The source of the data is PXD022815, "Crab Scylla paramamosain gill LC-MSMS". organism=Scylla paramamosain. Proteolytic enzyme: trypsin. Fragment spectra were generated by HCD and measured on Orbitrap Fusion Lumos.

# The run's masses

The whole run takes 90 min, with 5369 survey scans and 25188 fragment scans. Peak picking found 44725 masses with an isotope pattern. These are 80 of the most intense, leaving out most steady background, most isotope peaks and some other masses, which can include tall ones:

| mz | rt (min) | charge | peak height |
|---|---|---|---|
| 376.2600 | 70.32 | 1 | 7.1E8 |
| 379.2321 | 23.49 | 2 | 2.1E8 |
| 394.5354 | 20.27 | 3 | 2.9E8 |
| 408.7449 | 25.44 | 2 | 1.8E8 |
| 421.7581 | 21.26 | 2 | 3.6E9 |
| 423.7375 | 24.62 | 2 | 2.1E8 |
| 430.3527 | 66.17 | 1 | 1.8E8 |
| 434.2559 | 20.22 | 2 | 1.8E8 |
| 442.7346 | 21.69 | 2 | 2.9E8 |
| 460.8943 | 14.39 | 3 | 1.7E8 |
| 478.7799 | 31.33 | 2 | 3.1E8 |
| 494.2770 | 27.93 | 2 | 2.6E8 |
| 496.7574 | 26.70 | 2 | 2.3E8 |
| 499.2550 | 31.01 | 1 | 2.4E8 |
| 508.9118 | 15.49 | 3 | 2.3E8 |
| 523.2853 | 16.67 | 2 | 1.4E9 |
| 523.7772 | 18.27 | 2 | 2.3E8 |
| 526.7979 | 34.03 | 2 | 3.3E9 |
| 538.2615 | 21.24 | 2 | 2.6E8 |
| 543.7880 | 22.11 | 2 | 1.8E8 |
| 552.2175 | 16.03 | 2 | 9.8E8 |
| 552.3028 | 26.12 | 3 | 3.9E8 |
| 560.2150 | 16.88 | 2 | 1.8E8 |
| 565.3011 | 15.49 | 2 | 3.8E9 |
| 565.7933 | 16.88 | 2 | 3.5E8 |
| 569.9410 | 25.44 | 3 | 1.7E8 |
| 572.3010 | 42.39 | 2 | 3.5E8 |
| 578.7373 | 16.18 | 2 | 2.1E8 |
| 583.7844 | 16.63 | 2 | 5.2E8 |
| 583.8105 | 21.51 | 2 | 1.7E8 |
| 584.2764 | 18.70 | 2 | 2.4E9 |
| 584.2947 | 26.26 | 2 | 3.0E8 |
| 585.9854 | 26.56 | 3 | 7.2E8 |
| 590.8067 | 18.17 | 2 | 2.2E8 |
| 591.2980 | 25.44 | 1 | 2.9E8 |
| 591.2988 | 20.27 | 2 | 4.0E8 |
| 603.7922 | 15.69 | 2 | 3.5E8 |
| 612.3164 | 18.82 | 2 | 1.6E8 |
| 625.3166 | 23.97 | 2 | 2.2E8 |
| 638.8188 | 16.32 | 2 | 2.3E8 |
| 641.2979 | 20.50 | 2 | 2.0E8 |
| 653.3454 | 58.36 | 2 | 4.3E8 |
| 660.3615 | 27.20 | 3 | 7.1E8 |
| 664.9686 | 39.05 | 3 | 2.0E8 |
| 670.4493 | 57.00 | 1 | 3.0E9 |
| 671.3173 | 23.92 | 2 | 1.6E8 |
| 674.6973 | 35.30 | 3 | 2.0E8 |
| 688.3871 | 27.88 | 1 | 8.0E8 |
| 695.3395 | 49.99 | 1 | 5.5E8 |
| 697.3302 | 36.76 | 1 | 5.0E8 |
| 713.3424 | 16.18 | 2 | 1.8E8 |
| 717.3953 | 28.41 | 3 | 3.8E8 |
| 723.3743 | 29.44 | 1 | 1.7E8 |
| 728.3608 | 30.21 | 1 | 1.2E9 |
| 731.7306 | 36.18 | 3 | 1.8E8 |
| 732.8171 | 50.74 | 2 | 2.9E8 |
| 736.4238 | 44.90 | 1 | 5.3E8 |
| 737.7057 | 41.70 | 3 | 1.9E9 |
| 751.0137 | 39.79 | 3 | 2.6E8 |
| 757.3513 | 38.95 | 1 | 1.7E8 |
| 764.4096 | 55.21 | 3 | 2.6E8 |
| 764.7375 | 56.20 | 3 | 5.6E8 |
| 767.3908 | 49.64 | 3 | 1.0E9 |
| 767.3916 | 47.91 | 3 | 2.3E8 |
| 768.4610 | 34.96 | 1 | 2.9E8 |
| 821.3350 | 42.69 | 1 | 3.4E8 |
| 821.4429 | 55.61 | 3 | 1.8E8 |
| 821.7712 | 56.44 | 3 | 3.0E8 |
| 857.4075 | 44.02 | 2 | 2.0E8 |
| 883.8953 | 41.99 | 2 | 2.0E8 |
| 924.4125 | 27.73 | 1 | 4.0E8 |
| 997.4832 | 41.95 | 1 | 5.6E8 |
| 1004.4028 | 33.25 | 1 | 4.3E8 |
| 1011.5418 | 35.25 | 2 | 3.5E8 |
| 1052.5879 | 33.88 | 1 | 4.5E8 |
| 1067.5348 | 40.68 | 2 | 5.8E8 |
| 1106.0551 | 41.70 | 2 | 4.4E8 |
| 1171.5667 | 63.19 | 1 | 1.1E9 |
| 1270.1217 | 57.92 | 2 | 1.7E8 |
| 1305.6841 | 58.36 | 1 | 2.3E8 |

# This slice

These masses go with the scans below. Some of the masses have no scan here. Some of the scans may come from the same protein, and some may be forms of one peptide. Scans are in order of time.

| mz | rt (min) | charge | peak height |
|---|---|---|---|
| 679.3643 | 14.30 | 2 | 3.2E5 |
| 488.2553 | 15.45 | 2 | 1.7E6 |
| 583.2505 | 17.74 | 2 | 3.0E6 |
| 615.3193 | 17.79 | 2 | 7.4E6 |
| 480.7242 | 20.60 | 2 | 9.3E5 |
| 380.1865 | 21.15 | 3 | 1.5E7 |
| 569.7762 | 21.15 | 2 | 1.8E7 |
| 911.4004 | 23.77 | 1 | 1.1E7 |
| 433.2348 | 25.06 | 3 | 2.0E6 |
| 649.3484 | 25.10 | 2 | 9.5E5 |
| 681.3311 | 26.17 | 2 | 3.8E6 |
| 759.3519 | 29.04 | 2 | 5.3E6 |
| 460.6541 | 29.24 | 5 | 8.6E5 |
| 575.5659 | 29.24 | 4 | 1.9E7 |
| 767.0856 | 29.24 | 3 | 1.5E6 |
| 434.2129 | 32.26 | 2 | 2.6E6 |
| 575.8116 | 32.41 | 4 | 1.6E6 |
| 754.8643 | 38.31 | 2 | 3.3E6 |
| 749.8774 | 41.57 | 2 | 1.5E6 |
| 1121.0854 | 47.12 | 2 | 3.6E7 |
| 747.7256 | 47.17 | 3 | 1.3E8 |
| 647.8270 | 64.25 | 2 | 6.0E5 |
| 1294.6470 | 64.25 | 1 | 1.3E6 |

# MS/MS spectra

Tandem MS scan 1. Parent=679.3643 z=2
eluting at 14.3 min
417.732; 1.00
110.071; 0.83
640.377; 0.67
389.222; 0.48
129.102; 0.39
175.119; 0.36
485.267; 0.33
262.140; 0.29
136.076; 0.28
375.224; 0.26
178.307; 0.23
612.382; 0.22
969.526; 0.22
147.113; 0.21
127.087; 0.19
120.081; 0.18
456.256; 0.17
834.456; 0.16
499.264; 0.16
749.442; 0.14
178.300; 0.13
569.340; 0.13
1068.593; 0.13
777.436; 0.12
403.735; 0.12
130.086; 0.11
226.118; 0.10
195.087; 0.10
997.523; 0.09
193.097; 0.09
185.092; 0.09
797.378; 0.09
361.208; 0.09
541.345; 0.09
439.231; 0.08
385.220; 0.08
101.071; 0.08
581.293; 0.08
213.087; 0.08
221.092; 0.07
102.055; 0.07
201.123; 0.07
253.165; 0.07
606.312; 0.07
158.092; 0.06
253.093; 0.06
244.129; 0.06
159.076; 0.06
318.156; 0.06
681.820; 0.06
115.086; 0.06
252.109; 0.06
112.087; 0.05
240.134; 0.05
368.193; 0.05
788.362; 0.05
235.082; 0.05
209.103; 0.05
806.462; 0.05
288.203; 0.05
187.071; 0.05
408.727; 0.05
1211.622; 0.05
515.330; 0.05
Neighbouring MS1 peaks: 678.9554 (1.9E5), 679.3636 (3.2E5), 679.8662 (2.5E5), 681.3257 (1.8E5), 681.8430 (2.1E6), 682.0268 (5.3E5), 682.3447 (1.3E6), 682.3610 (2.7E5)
Peak identities:
ion	m/z
y1+	147.113
y2+	262.140
y3+	361.208
y5+	581.293
b3+	385.220
b4+	456.256
b5+	569.340
b6+	640.377
b7+	777.436
b7++	389.222
b8+	834.456
b8++	417.732
b9+	997.523
b9++	499.264
b11+	1211.622
b11++	606.312
y1-H2O+	129.102
y1-NH3+	130.086
y2-H2O+	244.129
b2-NH3+	253.165
b3-NH3+	368.193
b4-NH3+	439.231
b8-H2O++	408.727
a5+	541.345
a6+	612.382
a7+	749.442
a8+	806.462
a9+	969.526
int. DA-CO	159.076
int. DA	187.071
int. GY-CO	193.097
int. HG	195.087
int. AH	209.103
int. GY	221.092
imm H	110.071
imm R-NH3	112.087
imm Y	136.076
Putative peptide: IRDAIAHGYVDK - confident

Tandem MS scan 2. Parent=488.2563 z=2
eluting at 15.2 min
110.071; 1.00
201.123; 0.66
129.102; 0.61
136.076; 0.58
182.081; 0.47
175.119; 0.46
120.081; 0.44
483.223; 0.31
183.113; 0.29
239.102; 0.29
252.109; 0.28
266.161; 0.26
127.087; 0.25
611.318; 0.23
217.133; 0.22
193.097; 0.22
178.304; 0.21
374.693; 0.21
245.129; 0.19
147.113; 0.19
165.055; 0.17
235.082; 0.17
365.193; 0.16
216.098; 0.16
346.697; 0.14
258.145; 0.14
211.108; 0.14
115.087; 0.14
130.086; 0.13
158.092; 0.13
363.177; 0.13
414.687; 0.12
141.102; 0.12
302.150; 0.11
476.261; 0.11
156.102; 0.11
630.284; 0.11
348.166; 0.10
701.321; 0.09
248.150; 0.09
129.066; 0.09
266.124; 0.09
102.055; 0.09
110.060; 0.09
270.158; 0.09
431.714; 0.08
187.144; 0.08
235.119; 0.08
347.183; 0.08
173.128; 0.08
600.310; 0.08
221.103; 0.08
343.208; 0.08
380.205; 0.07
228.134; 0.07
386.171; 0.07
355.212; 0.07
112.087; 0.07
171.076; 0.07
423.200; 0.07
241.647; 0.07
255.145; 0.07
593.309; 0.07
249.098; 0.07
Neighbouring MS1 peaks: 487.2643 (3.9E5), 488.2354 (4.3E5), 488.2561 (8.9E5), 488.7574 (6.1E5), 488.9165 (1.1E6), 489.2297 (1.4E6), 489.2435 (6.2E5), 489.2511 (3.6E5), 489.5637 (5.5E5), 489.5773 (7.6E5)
Peak identities:
ion	m/z
y1+	182.081
y2+	239.102
y3+	386.171
y4+	483.223
y5+	611.318
y6++	374.693
y7++	431.714
b2+	228.134
b3+	365.193
y7-NH3++	423.200
b2-NH3+	211.108
b3-H2O+	347.183
b3-NH3+	348.166
b4-NH3+	476.261
int. PFG	302.150
int. NHK	380.205
imm H	110.071
imm F	120.081
imm Y	136.076
Putative peptide: LNHKPFGY - confident

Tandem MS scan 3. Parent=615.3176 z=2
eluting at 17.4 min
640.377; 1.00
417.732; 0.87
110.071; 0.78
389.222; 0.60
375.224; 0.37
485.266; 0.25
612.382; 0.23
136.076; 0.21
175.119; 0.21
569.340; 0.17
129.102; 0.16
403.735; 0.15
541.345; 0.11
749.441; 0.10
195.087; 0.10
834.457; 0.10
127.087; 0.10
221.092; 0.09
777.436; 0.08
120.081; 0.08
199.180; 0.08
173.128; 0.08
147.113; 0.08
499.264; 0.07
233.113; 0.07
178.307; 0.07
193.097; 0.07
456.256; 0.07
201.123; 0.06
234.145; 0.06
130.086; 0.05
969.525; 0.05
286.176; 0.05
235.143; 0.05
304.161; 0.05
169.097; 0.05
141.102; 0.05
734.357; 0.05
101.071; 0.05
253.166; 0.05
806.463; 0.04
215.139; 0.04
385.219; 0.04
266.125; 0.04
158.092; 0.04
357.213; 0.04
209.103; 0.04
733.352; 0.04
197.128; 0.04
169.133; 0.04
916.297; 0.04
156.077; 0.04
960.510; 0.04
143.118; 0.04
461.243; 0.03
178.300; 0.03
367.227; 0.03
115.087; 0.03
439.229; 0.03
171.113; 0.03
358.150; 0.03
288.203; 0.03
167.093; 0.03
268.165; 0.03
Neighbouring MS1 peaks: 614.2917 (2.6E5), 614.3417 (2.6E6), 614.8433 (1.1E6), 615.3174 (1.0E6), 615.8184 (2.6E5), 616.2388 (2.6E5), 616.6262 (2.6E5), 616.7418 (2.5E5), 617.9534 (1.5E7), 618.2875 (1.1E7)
Against scan 1, the neutral mass is about 128.09 Da lighter. Shared peaks include scan 1's b4+, b5+, b6+, b7+, b7++, b8+, b8++ and b9++. Moved by the same mass: scan 1's y3+ to 233.113 (y2+ here).
Peak identities:
ion	m/z
y2+	233.113
b3+	385.219
b4+	456.256
b5+	569.340
b6+	640.377
b7+	777.436
b7++	389.222
b8+	834.457
b8++	417.732
b9++	499.264
b2-NH3+	253.166
b4-NH3+	439.229
a5+	541.345
a6+	612.382
a7+	749.441
a8+	806.463
int. HG-CO	167.093
int. GY-CO	193.097
int. HG	195.087
int. AH	209.103
int. GY	221.092
int. AHG	266.125
int. HGY	358.150
imm H	110.071
imm Y	136.076
Putative peptide: IRDAIAHGYVD - confident

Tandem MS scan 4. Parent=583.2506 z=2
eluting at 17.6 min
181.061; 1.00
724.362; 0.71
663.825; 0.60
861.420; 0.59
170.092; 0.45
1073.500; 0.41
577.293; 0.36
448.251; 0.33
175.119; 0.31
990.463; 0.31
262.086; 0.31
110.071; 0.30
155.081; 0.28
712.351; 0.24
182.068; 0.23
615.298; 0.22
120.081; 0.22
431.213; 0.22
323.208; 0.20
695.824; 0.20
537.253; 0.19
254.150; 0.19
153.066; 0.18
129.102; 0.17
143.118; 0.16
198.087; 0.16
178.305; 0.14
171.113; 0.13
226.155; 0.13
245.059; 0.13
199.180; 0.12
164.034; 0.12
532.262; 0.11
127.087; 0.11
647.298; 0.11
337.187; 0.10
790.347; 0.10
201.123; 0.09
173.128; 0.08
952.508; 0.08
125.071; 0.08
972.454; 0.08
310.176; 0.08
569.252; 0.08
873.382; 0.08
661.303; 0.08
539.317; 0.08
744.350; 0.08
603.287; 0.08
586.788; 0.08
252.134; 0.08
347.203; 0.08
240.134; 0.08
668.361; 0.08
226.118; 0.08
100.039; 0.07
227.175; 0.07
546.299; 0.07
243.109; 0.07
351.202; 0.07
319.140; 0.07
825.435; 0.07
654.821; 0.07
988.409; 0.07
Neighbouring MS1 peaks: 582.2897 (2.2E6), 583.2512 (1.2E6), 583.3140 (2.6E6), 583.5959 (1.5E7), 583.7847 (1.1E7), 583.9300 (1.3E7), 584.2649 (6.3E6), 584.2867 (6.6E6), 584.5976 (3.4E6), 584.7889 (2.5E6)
Peak identities:
ion	m/z
y2+	319.140
y4+	532.262
y5+	661.303
y6+	790.347
y7-CH4SO+	873.382
y8-CH4SO+	988.409
a2+	201.123
Putative peptide: LDM(ox)EEGRWN - likely

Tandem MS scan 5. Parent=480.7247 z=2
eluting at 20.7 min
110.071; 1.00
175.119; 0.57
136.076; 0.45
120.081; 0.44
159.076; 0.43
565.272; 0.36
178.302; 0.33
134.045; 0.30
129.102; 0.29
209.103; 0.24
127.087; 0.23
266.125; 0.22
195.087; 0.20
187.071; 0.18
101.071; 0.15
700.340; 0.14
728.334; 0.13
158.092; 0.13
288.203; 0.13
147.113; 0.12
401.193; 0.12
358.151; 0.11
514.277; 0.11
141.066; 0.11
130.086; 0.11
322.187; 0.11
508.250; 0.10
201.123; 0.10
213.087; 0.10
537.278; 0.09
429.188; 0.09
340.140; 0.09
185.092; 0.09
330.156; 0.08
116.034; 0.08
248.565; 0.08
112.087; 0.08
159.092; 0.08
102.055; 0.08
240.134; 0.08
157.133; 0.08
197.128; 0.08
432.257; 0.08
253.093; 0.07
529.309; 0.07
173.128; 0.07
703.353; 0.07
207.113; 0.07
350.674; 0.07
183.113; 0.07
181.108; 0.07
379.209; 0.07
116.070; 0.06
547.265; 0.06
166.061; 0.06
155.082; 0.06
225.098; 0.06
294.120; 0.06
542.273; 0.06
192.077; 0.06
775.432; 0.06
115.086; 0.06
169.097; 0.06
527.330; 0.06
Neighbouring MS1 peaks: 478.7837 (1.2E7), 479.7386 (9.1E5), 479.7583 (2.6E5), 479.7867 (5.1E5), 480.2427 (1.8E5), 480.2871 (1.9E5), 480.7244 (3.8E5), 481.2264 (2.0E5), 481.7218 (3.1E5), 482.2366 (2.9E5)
Against scan 3, this peptide measures about 269.19 Da lighter. Shifted by that mass: that scan's b4+ to 187.071 (b2+ here), b7+ to 508.250 (b5+ here), b8+ to 565.272 (b6+ here).
Peak identities:
ion	m/z
y1+	134.045
b2+	187.071
b5+	508.250
b6+	565.272
b7+	728.334
y1-H2O+	116.034
b6-H2O+	547.265
a2+	159.076
a6+	537.278
a7+	700.340
int. AHG	266.125
int. IAH	322.187
int. HGY	358.151
int. IAHG	379.209
int. AHGY	429.188
imm H	110.071
imm Y	136.076
Putative peptide: DAIAHGYVD - confident

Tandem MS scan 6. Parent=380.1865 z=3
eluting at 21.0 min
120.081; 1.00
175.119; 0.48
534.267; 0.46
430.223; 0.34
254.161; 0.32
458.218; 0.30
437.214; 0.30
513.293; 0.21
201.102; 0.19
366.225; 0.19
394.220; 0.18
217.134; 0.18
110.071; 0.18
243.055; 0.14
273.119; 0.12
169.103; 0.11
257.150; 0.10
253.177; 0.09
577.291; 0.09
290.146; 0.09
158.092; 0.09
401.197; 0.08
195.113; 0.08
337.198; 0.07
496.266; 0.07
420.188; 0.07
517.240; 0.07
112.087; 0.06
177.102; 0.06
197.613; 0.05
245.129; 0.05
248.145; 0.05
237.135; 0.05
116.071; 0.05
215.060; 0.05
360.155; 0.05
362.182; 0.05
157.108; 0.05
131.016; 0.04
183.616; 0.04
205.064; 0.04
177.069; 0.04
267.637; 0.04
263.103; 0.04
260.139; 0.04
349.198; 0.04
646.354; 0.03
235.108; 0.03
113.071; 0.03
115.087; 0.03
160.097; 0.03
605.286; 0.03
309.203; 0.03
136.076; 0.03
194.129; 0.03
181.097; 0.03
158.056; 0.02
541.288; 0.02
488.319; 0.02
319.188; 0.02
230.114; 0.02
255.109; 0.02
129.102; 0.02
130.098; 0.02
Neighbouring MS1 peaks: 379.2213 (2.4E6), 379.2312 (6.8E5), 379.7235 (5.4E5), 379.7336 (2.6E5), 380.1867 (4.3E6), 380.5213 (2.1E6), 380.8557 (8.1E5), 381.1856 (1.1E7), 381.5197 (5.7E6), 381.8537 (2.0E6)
Peak identities:
ion	m/z
y1+	175.119
y2+	290.146
y3+	437.214
y4+	534.267
y4++	267.637
b2+	254.161
b3+	401.197
b3++	201.102
b4+	458.218
b5+	605.286
y1-H2O+	157.108
y1-NH3+	158.092
y2-NH3+	273.119
y3-NH3+	420.188
y4-NH3+	517.240
b2-NH3+	237.135
b3-CH4SO+	337.198
b4-CH4SO+	394.220
b5-CH4SO+	541.288
a4+	430.223
a5+	577.291
int. M(ox)G-CO	177.069
int. M(ox)G	205.064
int. FP-CO	217.134
int. FD-CO	235.108
int. FP	245.129
int. FD	263.103
int. PFD	360.155
imm R-NH3	112.087
imm F	120.081
Putative peptide: RPM(ox)GFPFDR - confident

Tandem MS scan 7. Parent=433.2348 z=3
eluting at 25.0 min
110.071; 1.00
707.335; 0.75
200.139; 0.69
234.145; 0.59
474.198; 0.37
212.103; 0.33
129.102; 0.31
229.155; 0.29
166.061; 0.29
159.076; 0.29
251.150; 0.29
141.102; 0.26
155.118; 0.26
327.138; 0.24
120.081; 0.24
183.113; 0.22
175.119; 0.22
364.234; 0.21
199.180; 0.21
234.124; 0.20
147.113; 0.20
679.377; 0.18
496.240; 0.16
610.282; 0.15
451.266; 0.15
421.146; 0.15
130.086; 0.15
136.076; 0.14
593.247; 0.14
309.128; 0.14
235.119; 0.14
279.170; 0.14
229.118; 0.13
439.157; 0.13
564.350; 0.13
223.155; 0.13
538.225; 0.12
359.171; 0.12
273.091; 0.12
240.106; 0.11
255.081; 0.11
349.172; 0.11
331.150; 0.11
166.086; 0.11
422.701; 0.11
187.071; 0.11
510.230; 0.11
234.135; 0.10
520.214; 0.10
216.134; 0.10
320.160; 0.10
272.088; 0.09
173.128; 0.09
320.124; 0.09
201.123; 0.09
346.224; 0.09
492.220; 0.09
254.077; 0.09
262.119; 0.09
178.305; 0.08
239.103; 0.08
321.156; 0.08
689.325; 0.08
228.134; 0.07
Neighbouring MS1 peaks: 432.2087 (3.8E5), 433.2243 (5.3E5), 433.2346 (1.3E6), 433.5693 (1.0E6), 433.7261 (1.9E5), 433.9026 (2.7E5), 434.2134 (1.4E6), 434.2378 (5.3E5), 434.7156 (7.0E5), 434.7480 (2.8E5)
Peak identities:
ion	m/z
y1+	147.113
y2+	234.145
y3+	349.172
y4+	496.240
y5+	610.282
y6+	707.335
y7++	422.701
b2+	228.134
y1-H2O+	129.102
y1-NH3+	130.086
y2-H2O+	216.134
y3-H2O++	166.086
y6-H2O+	689.325
a2+	200.139
int. PNF	359.171
int. IIH	364.234
int. PNFD	474.198
imm H	110.071
imm F	120.081
Putative peptide: NIIIHPNFDSK - confident

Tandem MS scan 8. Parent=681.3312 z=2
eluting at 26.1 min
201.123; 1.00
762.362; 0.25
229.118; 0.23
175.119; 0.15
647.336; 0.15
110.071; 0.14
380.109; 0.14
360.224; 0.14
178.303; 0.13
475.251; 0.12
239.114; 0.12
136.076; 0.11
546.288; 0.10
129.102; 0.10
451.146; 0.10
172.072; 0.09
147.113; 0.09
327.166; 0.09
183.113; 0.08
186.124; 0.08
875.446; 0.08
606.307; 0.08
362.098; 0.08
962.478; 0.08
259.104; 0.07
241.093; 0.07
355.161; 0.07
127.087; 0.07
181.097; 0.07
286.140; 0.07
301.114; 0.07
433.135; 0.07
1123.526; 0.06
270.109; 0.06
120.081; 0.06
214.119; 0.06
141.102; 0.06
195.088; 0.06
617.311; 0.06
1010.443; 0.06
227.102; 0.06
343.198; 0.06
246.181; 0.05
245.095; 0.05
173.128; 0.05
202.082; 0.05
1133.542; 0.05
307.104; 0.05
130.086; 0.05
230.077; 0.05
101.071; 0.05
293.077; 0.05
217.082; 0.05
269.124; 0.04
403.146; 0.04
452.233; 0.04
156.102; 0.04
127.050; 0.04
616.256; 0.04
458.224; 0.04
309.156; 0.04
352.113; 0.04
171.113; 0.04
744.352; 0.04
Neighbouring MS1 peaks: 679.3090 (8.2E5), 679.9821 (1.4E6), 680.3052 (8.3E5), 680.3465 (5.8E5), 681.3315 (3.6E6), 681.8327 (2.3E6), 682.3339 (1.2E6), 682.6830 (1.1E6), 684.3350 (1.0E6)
Peak identities:
ion	m/z
y1+	147.113
y2+	246.181
y3+	360.224
y4+	475.251
y5+	546.288
y6+	647.336
y7+	762.362
y8+	875.446
y9+	962.478
y11+	1133.542
b2+	229.118
b3+	286.140
y1-H2O+	129.102
y1-NH3+	130.086
y3-NH3+	343.198
y4-NH3+	458.224
y7-H2O+	744.352
a2+	201.123
int. LG	171.113
int. GN	172.072
int. NV-CO	186.124
int. NS	202.082
int. NV	214.119
int. DT	217.082
int. DN	230.077
int. GNS-H2O	241.093
int. GNS	259.104
int. ADN	301.114
int. DTAD	403.146
Putative peptide: DLGNSLDTADNVK - confident

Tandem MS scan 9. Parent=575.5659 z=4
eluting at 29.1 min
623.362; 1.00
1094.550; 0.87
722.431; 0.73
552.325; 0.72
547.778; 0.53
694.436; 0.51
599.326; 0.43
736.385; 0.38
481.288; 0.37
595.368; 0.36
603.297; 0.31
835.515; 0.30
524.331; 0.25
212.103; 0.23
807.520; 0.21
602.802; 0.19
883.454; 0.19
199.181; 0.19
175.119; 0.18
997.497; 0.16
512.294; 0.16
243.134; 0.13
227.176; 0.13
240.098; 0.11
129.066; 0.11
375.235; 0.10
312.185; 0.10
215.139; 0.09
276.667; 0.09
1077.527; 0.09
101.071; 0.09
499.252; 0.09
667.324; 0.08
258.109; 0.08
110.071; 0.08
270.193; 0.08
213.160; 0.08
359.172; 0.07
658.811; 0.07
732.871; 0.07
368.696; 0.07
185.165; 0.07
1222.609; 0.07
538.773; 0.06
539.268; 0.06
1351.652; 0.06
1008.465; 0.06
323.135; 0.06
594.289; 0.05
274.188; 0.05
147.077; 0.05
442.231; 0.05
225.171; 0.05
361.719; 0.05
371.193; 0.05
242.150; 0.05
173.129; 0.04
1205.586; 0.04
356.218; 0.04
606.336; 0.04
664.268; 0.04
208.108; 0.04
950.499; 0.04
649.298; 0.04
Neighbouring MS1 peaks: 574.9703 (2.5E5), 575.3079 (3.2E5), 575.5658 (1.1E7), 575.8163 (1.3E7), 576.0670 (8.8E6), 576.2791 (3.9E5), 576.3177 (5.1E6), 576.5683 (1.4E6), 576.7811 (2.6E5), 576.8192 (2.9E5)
Peak identities:
ion	m/z
y1+	175.119
y2+	274.188
y3+	375.235
y4+	512.294
y5+	599.326
y6+	736.385
y6++	368.696
y7+	883.454
y7++	442.231
y8+	997.497
y8++	499.252
y9+	1094.550
y9++	547.778
y10+	1222.609
y11+	1351.652
y12++	732.871
b2+	270.193
b4+	481.288
b5+	552.325
b5++	276.667
b6+	623.362
b6++	312.185
b7+	722.431
b7++	361.719
b8+	835.515
y9-NH3+	1077.527
y9-H2O++	538.773
y9-NH3++	539.268
y10-NH3+	1205.586
y10-H2O++	602.802
y10-NH3++	603.297
y11-H2O++	667.324
b6-NH3+	606.336
a5+	524.331
a6+	595.368
a7+	694.436
a8+	807.520
int. VL-CO	185.165
int. LL-CO	199.181
int. PN	212.103
int. VL	213.160
int. LE-CO	215.139
int. LL	227.176
int. EQ-H2O	240.098
int. AAV	242.150
int. LE	243.134
int. EQ	258.109
int. LLE	356.218
int. PNF	359.172
int. LEQ	371.193
imm Q	101.071
imm H	110.071
Putative peptide: RIPNAAVLLEQPNFHSHTVR - confident

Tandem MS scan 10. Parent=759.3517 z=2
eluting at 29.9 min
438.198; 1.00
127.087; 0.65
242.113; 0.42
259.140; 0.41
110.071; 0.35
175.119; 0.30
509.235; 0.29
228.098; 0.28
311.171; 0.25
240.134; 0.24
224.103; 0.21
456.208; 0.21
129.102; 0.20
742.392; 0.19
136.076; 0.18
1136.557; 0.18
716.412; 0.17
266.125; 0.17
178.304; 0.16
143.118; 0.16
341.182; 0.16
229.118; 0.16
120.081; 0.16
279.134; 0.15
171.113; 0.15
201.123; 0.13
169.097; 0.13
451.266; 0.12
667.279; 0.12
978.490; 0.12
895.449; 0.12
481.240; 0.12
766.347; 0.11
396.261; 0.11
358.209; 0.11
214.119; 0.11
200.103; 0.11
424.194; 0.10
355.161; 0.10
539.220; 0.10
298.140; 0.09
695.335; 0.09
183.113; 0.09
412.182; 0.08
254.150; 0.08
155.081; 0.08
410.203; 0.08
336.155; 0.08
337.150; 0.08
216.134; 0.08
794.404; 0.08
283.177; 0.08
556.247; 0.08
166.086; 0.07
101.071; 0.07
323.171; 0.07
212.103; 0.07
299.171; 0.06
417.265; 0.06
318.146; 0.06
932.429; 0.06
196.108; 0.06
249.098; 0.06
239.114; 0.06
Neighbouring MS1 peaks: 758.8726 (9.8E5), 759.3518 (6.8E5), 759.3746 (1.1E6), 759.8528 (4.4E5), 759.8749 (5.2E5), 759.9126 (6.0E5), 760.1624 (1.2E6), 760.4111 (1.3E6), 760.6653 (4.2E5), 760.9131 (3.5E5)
Peak identities:
ion	m/z
y1+	175.119
y3+	451.266
y5+	695.335
y6+	794.404
y7+	895.449
b2+	171.113
b3+	318.146
y8-CH4SO+	978.490
y10-CH4SO+	1136.557
b3-CH4SO+	254.150
b4-CH4SO+	311.171
a2+	143.118
imm Y	136.076
Putative peptide: GIM(ox)GTM(ox)TVEDIYR - probable

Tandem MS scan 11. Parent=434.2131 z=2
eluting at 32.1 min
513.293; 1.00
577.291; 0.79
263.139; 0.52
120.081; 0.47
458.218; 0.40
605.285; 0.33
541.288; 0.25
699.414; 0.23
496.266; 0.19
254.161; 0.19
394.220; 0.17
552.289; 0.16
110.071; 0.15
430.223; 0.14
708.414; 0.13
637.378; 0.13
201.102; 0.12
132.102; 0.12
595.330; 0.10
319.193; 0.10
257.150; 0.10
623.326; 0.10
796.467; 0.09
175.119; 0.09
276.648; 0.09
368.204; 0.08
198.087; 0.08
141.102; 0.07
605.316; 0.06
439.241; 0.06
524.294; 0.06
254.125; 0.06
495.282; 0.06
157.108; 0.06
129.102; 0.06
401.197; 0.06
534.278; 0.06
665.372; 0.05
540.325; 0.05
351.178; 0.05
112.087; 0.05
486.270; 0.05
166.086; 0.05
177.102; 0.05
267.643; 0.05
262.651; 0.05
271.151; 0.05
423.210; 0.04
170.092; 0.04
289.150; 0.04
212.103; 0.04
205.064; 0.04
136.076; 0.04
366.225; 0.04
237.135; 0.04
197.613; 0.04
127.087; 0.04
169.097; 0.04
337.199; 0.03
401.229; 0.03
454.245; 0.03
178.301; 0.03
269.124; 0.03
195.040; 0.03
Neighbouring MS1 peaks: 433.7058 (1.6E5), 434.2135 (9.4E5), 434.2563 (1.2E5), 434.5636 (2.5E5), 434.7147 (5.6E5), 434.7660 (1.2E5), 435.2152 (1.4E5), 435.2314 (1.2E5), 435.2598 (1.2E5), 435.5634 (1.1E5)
Against scan 6, this peptide measures about 271.13 Da lighter. Shared peaks include that scan's b2+, b3+, b4+ and b5+. Moved by the same mass: that scan's y3+ to 166.086 (y1+ here), y4+ to 263.139 (y2+ here).
Peak identities:
ion	m/z
y1+	166.086
y2+	263.139
b2+	254.161
b3+	401.197
b4+	458.218
b5+	605.285
b2-NH3+	237.135
b3-CH4SO+	337.199
b4-CH4SO+	394.220
b5-CH4SO+	541.288
a4+	430.223
a5+	577.291
imm R-NH3	112.087
imm F	120.081
Putative peptide: RPM(ox)GFPF - confident

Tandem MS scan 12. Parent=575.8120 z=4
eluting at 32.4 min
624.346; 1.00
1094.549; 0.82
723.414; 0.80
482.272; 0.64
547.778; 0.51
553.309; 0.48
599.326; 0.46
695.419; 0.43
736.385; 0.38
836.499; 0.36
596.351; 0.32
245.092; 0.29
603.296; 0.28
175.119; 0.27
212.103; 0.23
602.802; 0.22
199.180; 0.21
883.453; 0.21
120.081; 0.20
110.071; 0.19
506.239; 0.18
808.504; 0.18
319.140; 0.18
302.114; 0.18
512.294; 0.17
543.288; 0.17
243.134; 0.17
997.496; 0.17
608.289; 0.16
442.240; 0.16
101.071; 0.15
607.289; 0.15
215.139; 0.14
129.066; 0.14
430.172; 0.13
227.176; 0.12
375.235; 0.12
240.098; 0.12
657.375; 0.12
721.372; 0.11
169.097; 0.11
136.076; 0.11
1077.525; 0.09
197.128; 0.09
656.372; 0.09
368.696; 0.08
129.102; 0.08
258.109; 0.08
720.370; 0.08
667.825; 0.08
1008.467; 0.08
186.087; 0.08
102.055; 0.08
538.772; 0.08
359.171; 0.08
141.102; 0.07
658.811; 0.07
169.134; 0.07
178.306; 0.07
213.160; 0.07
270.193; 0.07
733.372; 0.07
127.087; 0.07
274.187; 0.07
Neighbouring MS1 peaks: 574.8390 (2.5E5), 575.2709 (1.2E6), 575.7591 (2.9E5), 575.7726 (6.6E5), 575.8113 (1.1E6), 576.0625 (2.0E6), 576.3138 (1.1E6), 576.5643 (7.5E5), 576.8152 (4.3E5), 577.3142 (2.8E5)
Relative to scan 9, the neutral mass is about 0.98 Da heavier. The peaks in common include scan 9's y4+, y5+, y6+, y6++, y7+, y8+, y9+ and y9++. Moved by the same mass: scan 9's b4+ to 482.272, b5+ to 553.309, b6+ to 624.346, b7+ to 723.414, b8+ to 836.499.
Peak identities:
ion	m/z
y1+	175.119
y2+	274.187
y3+	375.235
y4+	512.294
y5+	599.326
y6+	736.385
y6++	368.696
y7+	883.453
y8+	997.496
y9+	1094.549
y9++	547.778
b2+	270.193
b4+	482.272
b5+	553.309
b6+	624.346
b7+	723.414
b8+	836.499
y9-NH3+	1077.525
y9-H2O++	538.772
y10-H2O++	602.802
y10-NH3++	603.296
b2-NH3++	127.087
a6+	596.351
a7+	695.419
a8+	808.504
int. LL-CO	199.180
int. PN	212.103
int. VL	213.160
int. LE-CO	215.139
int. LL	227.176
int. EQ-H2O	240.098
int. LE	243.134
int. EQ	258.109
int. PNF	359.171
imm Q	101.071
imm E	102.055
imm H	110.071
imm F	120.081
Putative peptide: RIPN(deam)AAVLLEQPNFHSHTVR - confident

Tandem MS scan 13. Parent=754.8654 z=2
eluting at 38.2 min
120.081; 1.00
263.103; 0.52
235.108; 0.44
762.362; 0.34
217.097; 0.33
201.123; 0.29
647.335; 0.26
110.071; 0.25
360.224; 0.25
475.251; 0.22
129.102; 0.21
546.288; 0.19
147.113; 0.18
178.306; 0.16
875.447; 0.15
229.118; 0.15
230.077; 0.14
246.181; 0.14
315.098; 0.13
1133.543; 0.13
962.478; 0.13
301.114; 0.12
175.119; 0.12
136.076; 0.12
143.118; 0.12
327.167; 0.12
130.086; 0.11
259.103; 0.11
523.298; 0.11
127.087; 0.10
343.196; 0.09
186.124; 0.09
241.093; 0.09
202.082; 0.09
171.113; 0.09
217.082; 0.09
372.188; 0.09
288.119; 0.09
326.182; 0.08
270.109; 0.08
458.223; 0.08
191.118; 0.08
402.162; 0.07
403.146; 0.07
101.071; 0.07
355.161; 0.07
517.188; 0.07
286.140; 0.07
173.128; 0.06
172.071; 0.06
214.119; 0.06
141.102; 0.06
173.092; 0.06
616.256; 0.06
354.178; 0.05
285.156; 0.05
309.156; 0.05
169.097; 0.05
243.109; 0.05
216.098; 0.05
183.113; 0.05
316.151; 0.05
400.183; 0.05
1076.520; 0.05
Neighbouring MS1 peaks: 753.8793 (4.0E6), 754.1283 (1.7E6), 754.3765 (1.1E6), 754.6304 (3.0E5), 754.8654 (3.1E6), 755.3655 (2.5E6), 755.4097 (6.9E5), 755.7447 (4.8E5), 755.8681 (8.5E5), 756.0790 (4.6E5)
Compared with scan 8, the neutral mass is about 147.07 Da heavier. The peaks in common include scan 8's y3+, y4+, y5+, y6+, y7+, y8+, y9+ and y11+.
Peak identities:
ion	m/z
y1+	147.113
y2+	246.181
y3+	360.224
y4+	475.251
y5+	546.288
y6+	647.335
y7+	762.362
y8+	875.447
y9+	962.478
y10+	1076.520
y11+	1133.543
b2+	263.103
y1-H2O+	129.102
y1-NH3+	130.086
y3-NH3+	343.196
y4-NH3+	458.223
a2+	235.108
int. LG-CO	143.118
int. LG	171.113
int. GN	172.071
int. TA	173.092
int. SL-CO	173.128
int. SL-H2O	183.113
int. NV-CO	186.124
int. SL	201.123
int. NS	202.082
int. NV	214.119
int. DT	217.082
int. DL	229.118
int. DN	230.077
int. GNS-H2O	241.093
int. GNS	259.103
int. DTA-H2O	270.109
int. LGN	285.156
int. DLG	286.140
int. DTA	288.119
int. ADN	301.114
int. SLD	316.151
int. LGNS	372.188
int. DLGN	400.183
int. TADN	402.162
int. DTAD	403.146
imm F	120.081
Putative peptide: FDLGNSLDTADNVK - confident

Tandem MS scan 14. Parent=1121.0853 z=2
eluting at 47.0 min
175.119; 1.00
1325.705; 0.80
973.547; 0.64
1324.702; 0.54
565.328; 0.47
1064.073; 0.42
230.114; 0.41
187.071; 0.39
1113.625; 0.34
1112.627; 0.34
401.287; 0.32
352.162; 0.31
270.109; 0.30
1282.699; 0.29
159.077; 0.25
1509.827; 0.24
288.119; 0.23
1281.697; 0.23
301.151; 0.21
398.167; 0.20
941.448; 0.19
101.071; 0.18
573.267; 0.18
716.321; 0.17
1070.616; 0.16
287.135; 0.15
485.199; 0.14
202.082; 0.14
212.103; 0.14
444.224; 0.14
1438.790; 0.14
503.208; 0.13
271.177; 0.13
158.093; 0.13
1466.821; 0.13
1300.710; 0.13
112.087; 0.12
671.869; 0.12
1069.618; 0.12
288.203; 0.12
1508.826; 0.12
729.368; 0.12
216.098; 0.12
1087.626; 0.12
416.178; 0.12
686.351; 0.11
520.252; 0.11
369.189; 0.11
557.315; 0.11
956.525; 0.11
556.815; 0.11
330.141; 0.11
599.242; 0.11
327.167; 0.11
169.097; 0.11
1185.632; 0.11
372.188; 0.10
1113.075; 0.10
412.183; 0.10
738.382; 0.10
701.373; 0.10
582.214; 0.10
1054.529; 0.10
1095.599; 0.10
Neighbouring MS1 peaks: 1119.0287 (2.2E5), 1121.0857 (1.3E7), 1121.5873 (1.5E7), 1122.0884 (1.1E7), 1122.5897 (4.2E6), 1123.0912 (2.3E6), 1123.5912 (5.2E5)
Peak identities:
ion	m/z
y1+	175.119
y2+	288.203
y3+	401.287
y8+	973.547
b2+	187.071
b3+	288.119
b4+	416.178
b5+	503.208
b7+	716.321
y1-NH3+	158.093
y2-NH3+	271.177
y8-NH3+	956.525
y9-NH3+	1112.627
y11-NH3+	1324.702
y13-NH3+	1508.826
b3-H2O+	270.109
b4-H2O+	398.167
b5-H2O+	485.199
b6-H2O+	599.242
a2+	159.077
int. PA	169.097
int. SN	202.082
int. TQ-H2O	212.103
int. QS	216.098
int. TQ	230.114
int. ATQ	301.151
int. QSN	330.141
int. PDR	369.189
int. SNVA	372.188
int. PAFQ	444.224
int. PAFQE	573.267
int. PAFQEL	686.351
imm Q	101.071
imm R-NH3	112.087
y9-NH3+ 13C	1113.625
y11-NH3+ 13C	1325.705
Putative peptide: DATQSNVAIPDRPAFQELIR - probable

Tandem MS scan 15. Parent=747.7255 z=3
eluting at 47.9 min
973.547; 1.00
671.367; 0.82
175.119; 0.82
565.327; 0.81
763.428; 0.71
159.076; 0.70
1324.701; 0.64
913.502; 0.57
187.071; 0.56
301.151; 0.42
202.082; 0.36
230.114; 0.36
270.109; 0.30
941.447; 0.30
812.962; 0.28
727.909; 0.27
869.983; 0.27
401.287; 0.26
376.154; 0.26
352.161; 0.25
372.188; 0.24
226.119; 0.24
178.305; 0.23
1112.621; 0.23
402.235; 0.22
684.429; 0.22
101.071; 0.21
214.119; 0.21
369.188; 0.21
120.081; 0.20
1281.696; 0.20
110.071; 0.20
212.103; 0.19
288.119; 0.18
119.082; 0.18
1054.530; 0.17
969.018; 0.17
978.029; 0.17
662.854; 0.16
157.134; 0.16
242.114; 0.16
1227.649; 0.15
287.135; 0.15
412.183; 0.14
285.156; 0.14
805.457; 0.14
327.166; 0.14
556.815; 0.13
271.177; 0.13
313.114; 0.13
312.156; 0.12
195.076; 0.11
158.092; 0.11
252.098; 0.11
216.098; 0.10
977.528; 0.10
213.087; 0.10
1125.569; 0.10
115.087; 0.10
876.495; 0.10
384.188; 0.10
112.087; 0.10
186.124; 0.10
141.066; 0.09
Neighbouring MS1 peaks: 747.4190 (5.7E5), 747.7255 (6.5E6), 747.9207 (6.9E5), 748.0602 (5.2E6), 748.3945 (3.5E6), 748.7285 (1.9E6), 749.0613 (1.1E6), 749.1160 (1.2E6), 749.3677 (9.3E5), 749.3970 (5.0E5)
Same neutral mass as scan 14, at another charge. Recurring here: that scan's b2+, b3+, y1+, y3+ and y8+.
Peak identities:
ion	m/z
y1+	175.119
y3+	401.287
y6+	805.457
y7+	876.495
y8+	973.547
y9++	565.327
y11++	671.367
y12++	727.909
y13++	763.428
y14++	812.962
y15++	869.983
y16++	913.502
y17++	977.528
b2+	187.071
b3+	288.119
y1-NH3+	158.092
y2-NH3+	271.177
y9-NH3+	1112.621
y9-NH3++	556.815
y10-NH3+	1227.649
y11-NH3+	1324.701
y11-NH3++	662.854
y17-NH3++	969.018
b3-H2O+	270.109
a2+	159.076
int. NV-CO	186.124
int. SN	202.082
int. TQ-H2O	212.103
int. PD	213.087
int. NV	214.119
int. QS	216.098
int. TQ	230.114
int. NVA	285.156
int. ATQ	301.151
int. PDR	369.188
int. SNVA	372.188
imm Q	101.071
imm R-NH3	112.087
imm F	120.081
y17++ 13C	978.029
Putative peptide: DATQSNVAIPDRPAFQELIR - confident

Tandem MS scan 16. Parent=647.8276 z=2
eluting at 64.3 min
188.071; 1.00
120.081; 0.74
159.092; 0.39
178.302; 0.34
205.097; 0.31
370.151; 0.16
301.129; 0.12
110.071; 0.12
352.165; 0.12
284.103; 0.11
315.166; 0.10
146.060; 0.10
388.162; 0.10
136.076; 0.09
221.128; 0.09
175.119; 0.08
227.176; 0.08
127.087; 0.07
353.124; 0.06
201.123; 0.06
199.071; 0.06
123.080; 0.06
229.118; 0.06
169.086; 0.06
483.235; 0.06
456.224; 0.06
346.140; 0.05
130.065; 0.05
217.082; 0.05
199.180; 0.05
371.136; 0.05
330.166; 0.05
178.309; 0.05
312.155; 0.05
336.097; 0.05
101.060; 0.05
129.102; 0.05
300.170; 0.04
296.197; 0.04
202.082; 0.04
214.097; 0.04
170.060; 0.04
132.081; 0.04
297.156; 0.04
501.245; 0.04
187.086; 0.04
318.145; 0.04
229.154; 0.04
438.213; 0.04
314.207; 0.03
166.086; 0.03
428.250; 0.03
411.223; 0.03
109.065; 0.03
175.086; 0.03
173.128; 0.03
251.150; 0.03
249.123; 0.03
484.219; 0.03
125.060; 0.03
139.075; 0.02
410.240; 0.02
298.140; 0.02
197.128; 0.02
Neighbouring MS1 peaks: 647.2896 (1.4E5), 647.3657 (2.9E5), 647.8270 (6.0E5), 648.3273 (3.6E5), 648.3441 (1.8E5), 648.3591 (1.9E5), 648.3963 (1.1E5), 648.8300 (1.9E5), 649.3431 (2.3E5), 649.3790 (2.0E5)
Peak identities:
ion	m/z
y1+	205.097
y2+	352.165
b2+	301.129
b3+	388.162
b4+	501.245
y1-H2O+	187.086
b2-NH3+	284.103
b3-H2O+	370.151
b3-NH3+	371.136
b4-H2O+	483.235
b4-NH3+	484.219
int. SIL-H2O	296.197
int. NSI-H2O	297.156
int. LDT-H2O	312.155
int. SIL	314.207
int. NSI	315.166
int. LDT	330.166
int. NSIL	428.250
imm F	120.081
imm W	159.092
Putative peptide: WNSILLDTFW - confident

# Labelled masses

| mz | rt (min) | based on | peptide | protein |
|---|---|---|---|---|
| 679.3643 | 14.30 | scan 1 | IRDAIAHGYVDK | Tyrosinase copper-binding domain-containing protein (A0AAW0UDF1) |
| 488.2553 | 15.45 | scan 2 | LNHKPFGY | Tyrosinase copper-binding domain-containing protein (A0AAW0UDF1) |
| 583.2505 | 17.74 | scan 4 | LDM(ox)EEGRWN (uncertain) | Tyrosinase copper-binding domain-containing protein (A0AAW0UDF1), if the peptide is right |
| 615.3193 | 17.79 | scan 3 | IRDAIAHGYVD | Tyrosinase copper-binding domain-containing protein (A0AAW0UDF1) |
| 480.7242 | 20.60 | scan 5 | DAIAHGYVD | Tyrosinase copper-binding domain-containing protein (A0AAW0UDF1) |
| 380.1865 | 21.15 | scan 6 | RPM(ox)GFPFDR | Tyrosinase copper-binding domain-containing protein (A0AAW0UDF1) |
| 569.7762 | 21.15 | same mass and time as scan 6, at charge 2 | RPM(ox)GFPFDR | Tyrosinase copper-binding domain-containing protein (A0AAW0UDF1) |
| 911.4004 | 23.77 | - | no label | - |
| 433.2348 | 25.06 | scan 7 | NIIIHPNFDSK | Peptidase S1 domain-containing protein (A0AAW0UPB3) |
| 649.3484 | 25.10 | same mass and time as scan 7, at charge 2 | NIIIHPNFDSK | Peptidase S1 domain-containing protein (A0AAW0UPB3) |
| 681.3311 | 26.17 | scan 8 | DLGNSLDTADNVK | Tyrosinase copper-binding domain-containing protein (A0AAW0UDF1) |
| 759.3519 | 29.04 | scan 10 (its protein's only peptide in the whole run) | GIM(ox)GTM(ox)TVEDIYR | Band 7 domain-containing protein (A0AAW0UD93) (rests on one peptide) |
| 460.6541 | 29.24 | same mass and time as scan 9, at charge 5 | RIPNAAVLLEQPNFHSHTVR | Tyrosinase copper-binding domain-containing protein (A0AAW0UDF1) |
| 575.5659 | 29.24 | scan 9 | RIPNAAVLLEQPNFHSHTVR | Tyrosinase copper-binding domain-containing protein (A0AAW0UDF1) |
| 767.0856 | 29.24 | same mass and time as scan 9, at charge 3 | RIPNAAVLLEQPNFHSHTVR | Tyrosinase copper-binding domain-containing protein (A0AAW0UDF1) |
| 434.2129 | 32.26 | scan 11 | RPM(ox)GFPF | Tyrosinase copper-binding domain-containing protein (A0AAW0UDF1) |
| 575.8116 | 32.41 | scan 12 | RIPN(deam)AAVLLEQPNFHSHTVR | Tyrosinase copper-binding domain-containing protein (A0AAW0UDF1) |
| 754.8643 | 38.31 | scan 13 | FDLGNSLDTADNVK | Tyrosinase copper-binding domain-containing protein (A0AAW0UDF1) |
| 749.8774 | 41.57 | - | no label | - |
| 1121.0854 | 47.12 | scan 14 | DATQSNVAIPDRPAFQELIR | Tyrosinase copper-binding domain-containing protein (A0AAW0UDF1) |
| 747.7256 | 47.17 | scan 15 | DATQSNVAIPDRPAFQELIR | Tyrosinase copper-binding domain-containing protein (A0AAW0UDF1) |
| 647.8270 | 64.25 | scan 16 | WNSILLDTFW | Tyrosinase copper-binding domain-containing protein (A0AAW0UDF1) |
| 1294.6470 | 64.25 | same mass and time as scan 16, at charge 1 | WNSILLDTFW | Tyrosinase copper-binding domain-containing protein (A0AAW0UDF1) |

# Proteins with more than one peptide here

- Scans 1, 2, 3, 5, 6, 8, 9, 11, 12, 13, 14, 15 and 16: 11 peptides of Tyrosinase copper-binding domain-containing protein (O3P69_004988, A0AAW0UDF1). These scans cover residues 309-320, 443-456, 467-474, 510-519, 532-551 and 629-657 of its 834 residues. Scan 4 may belong here too.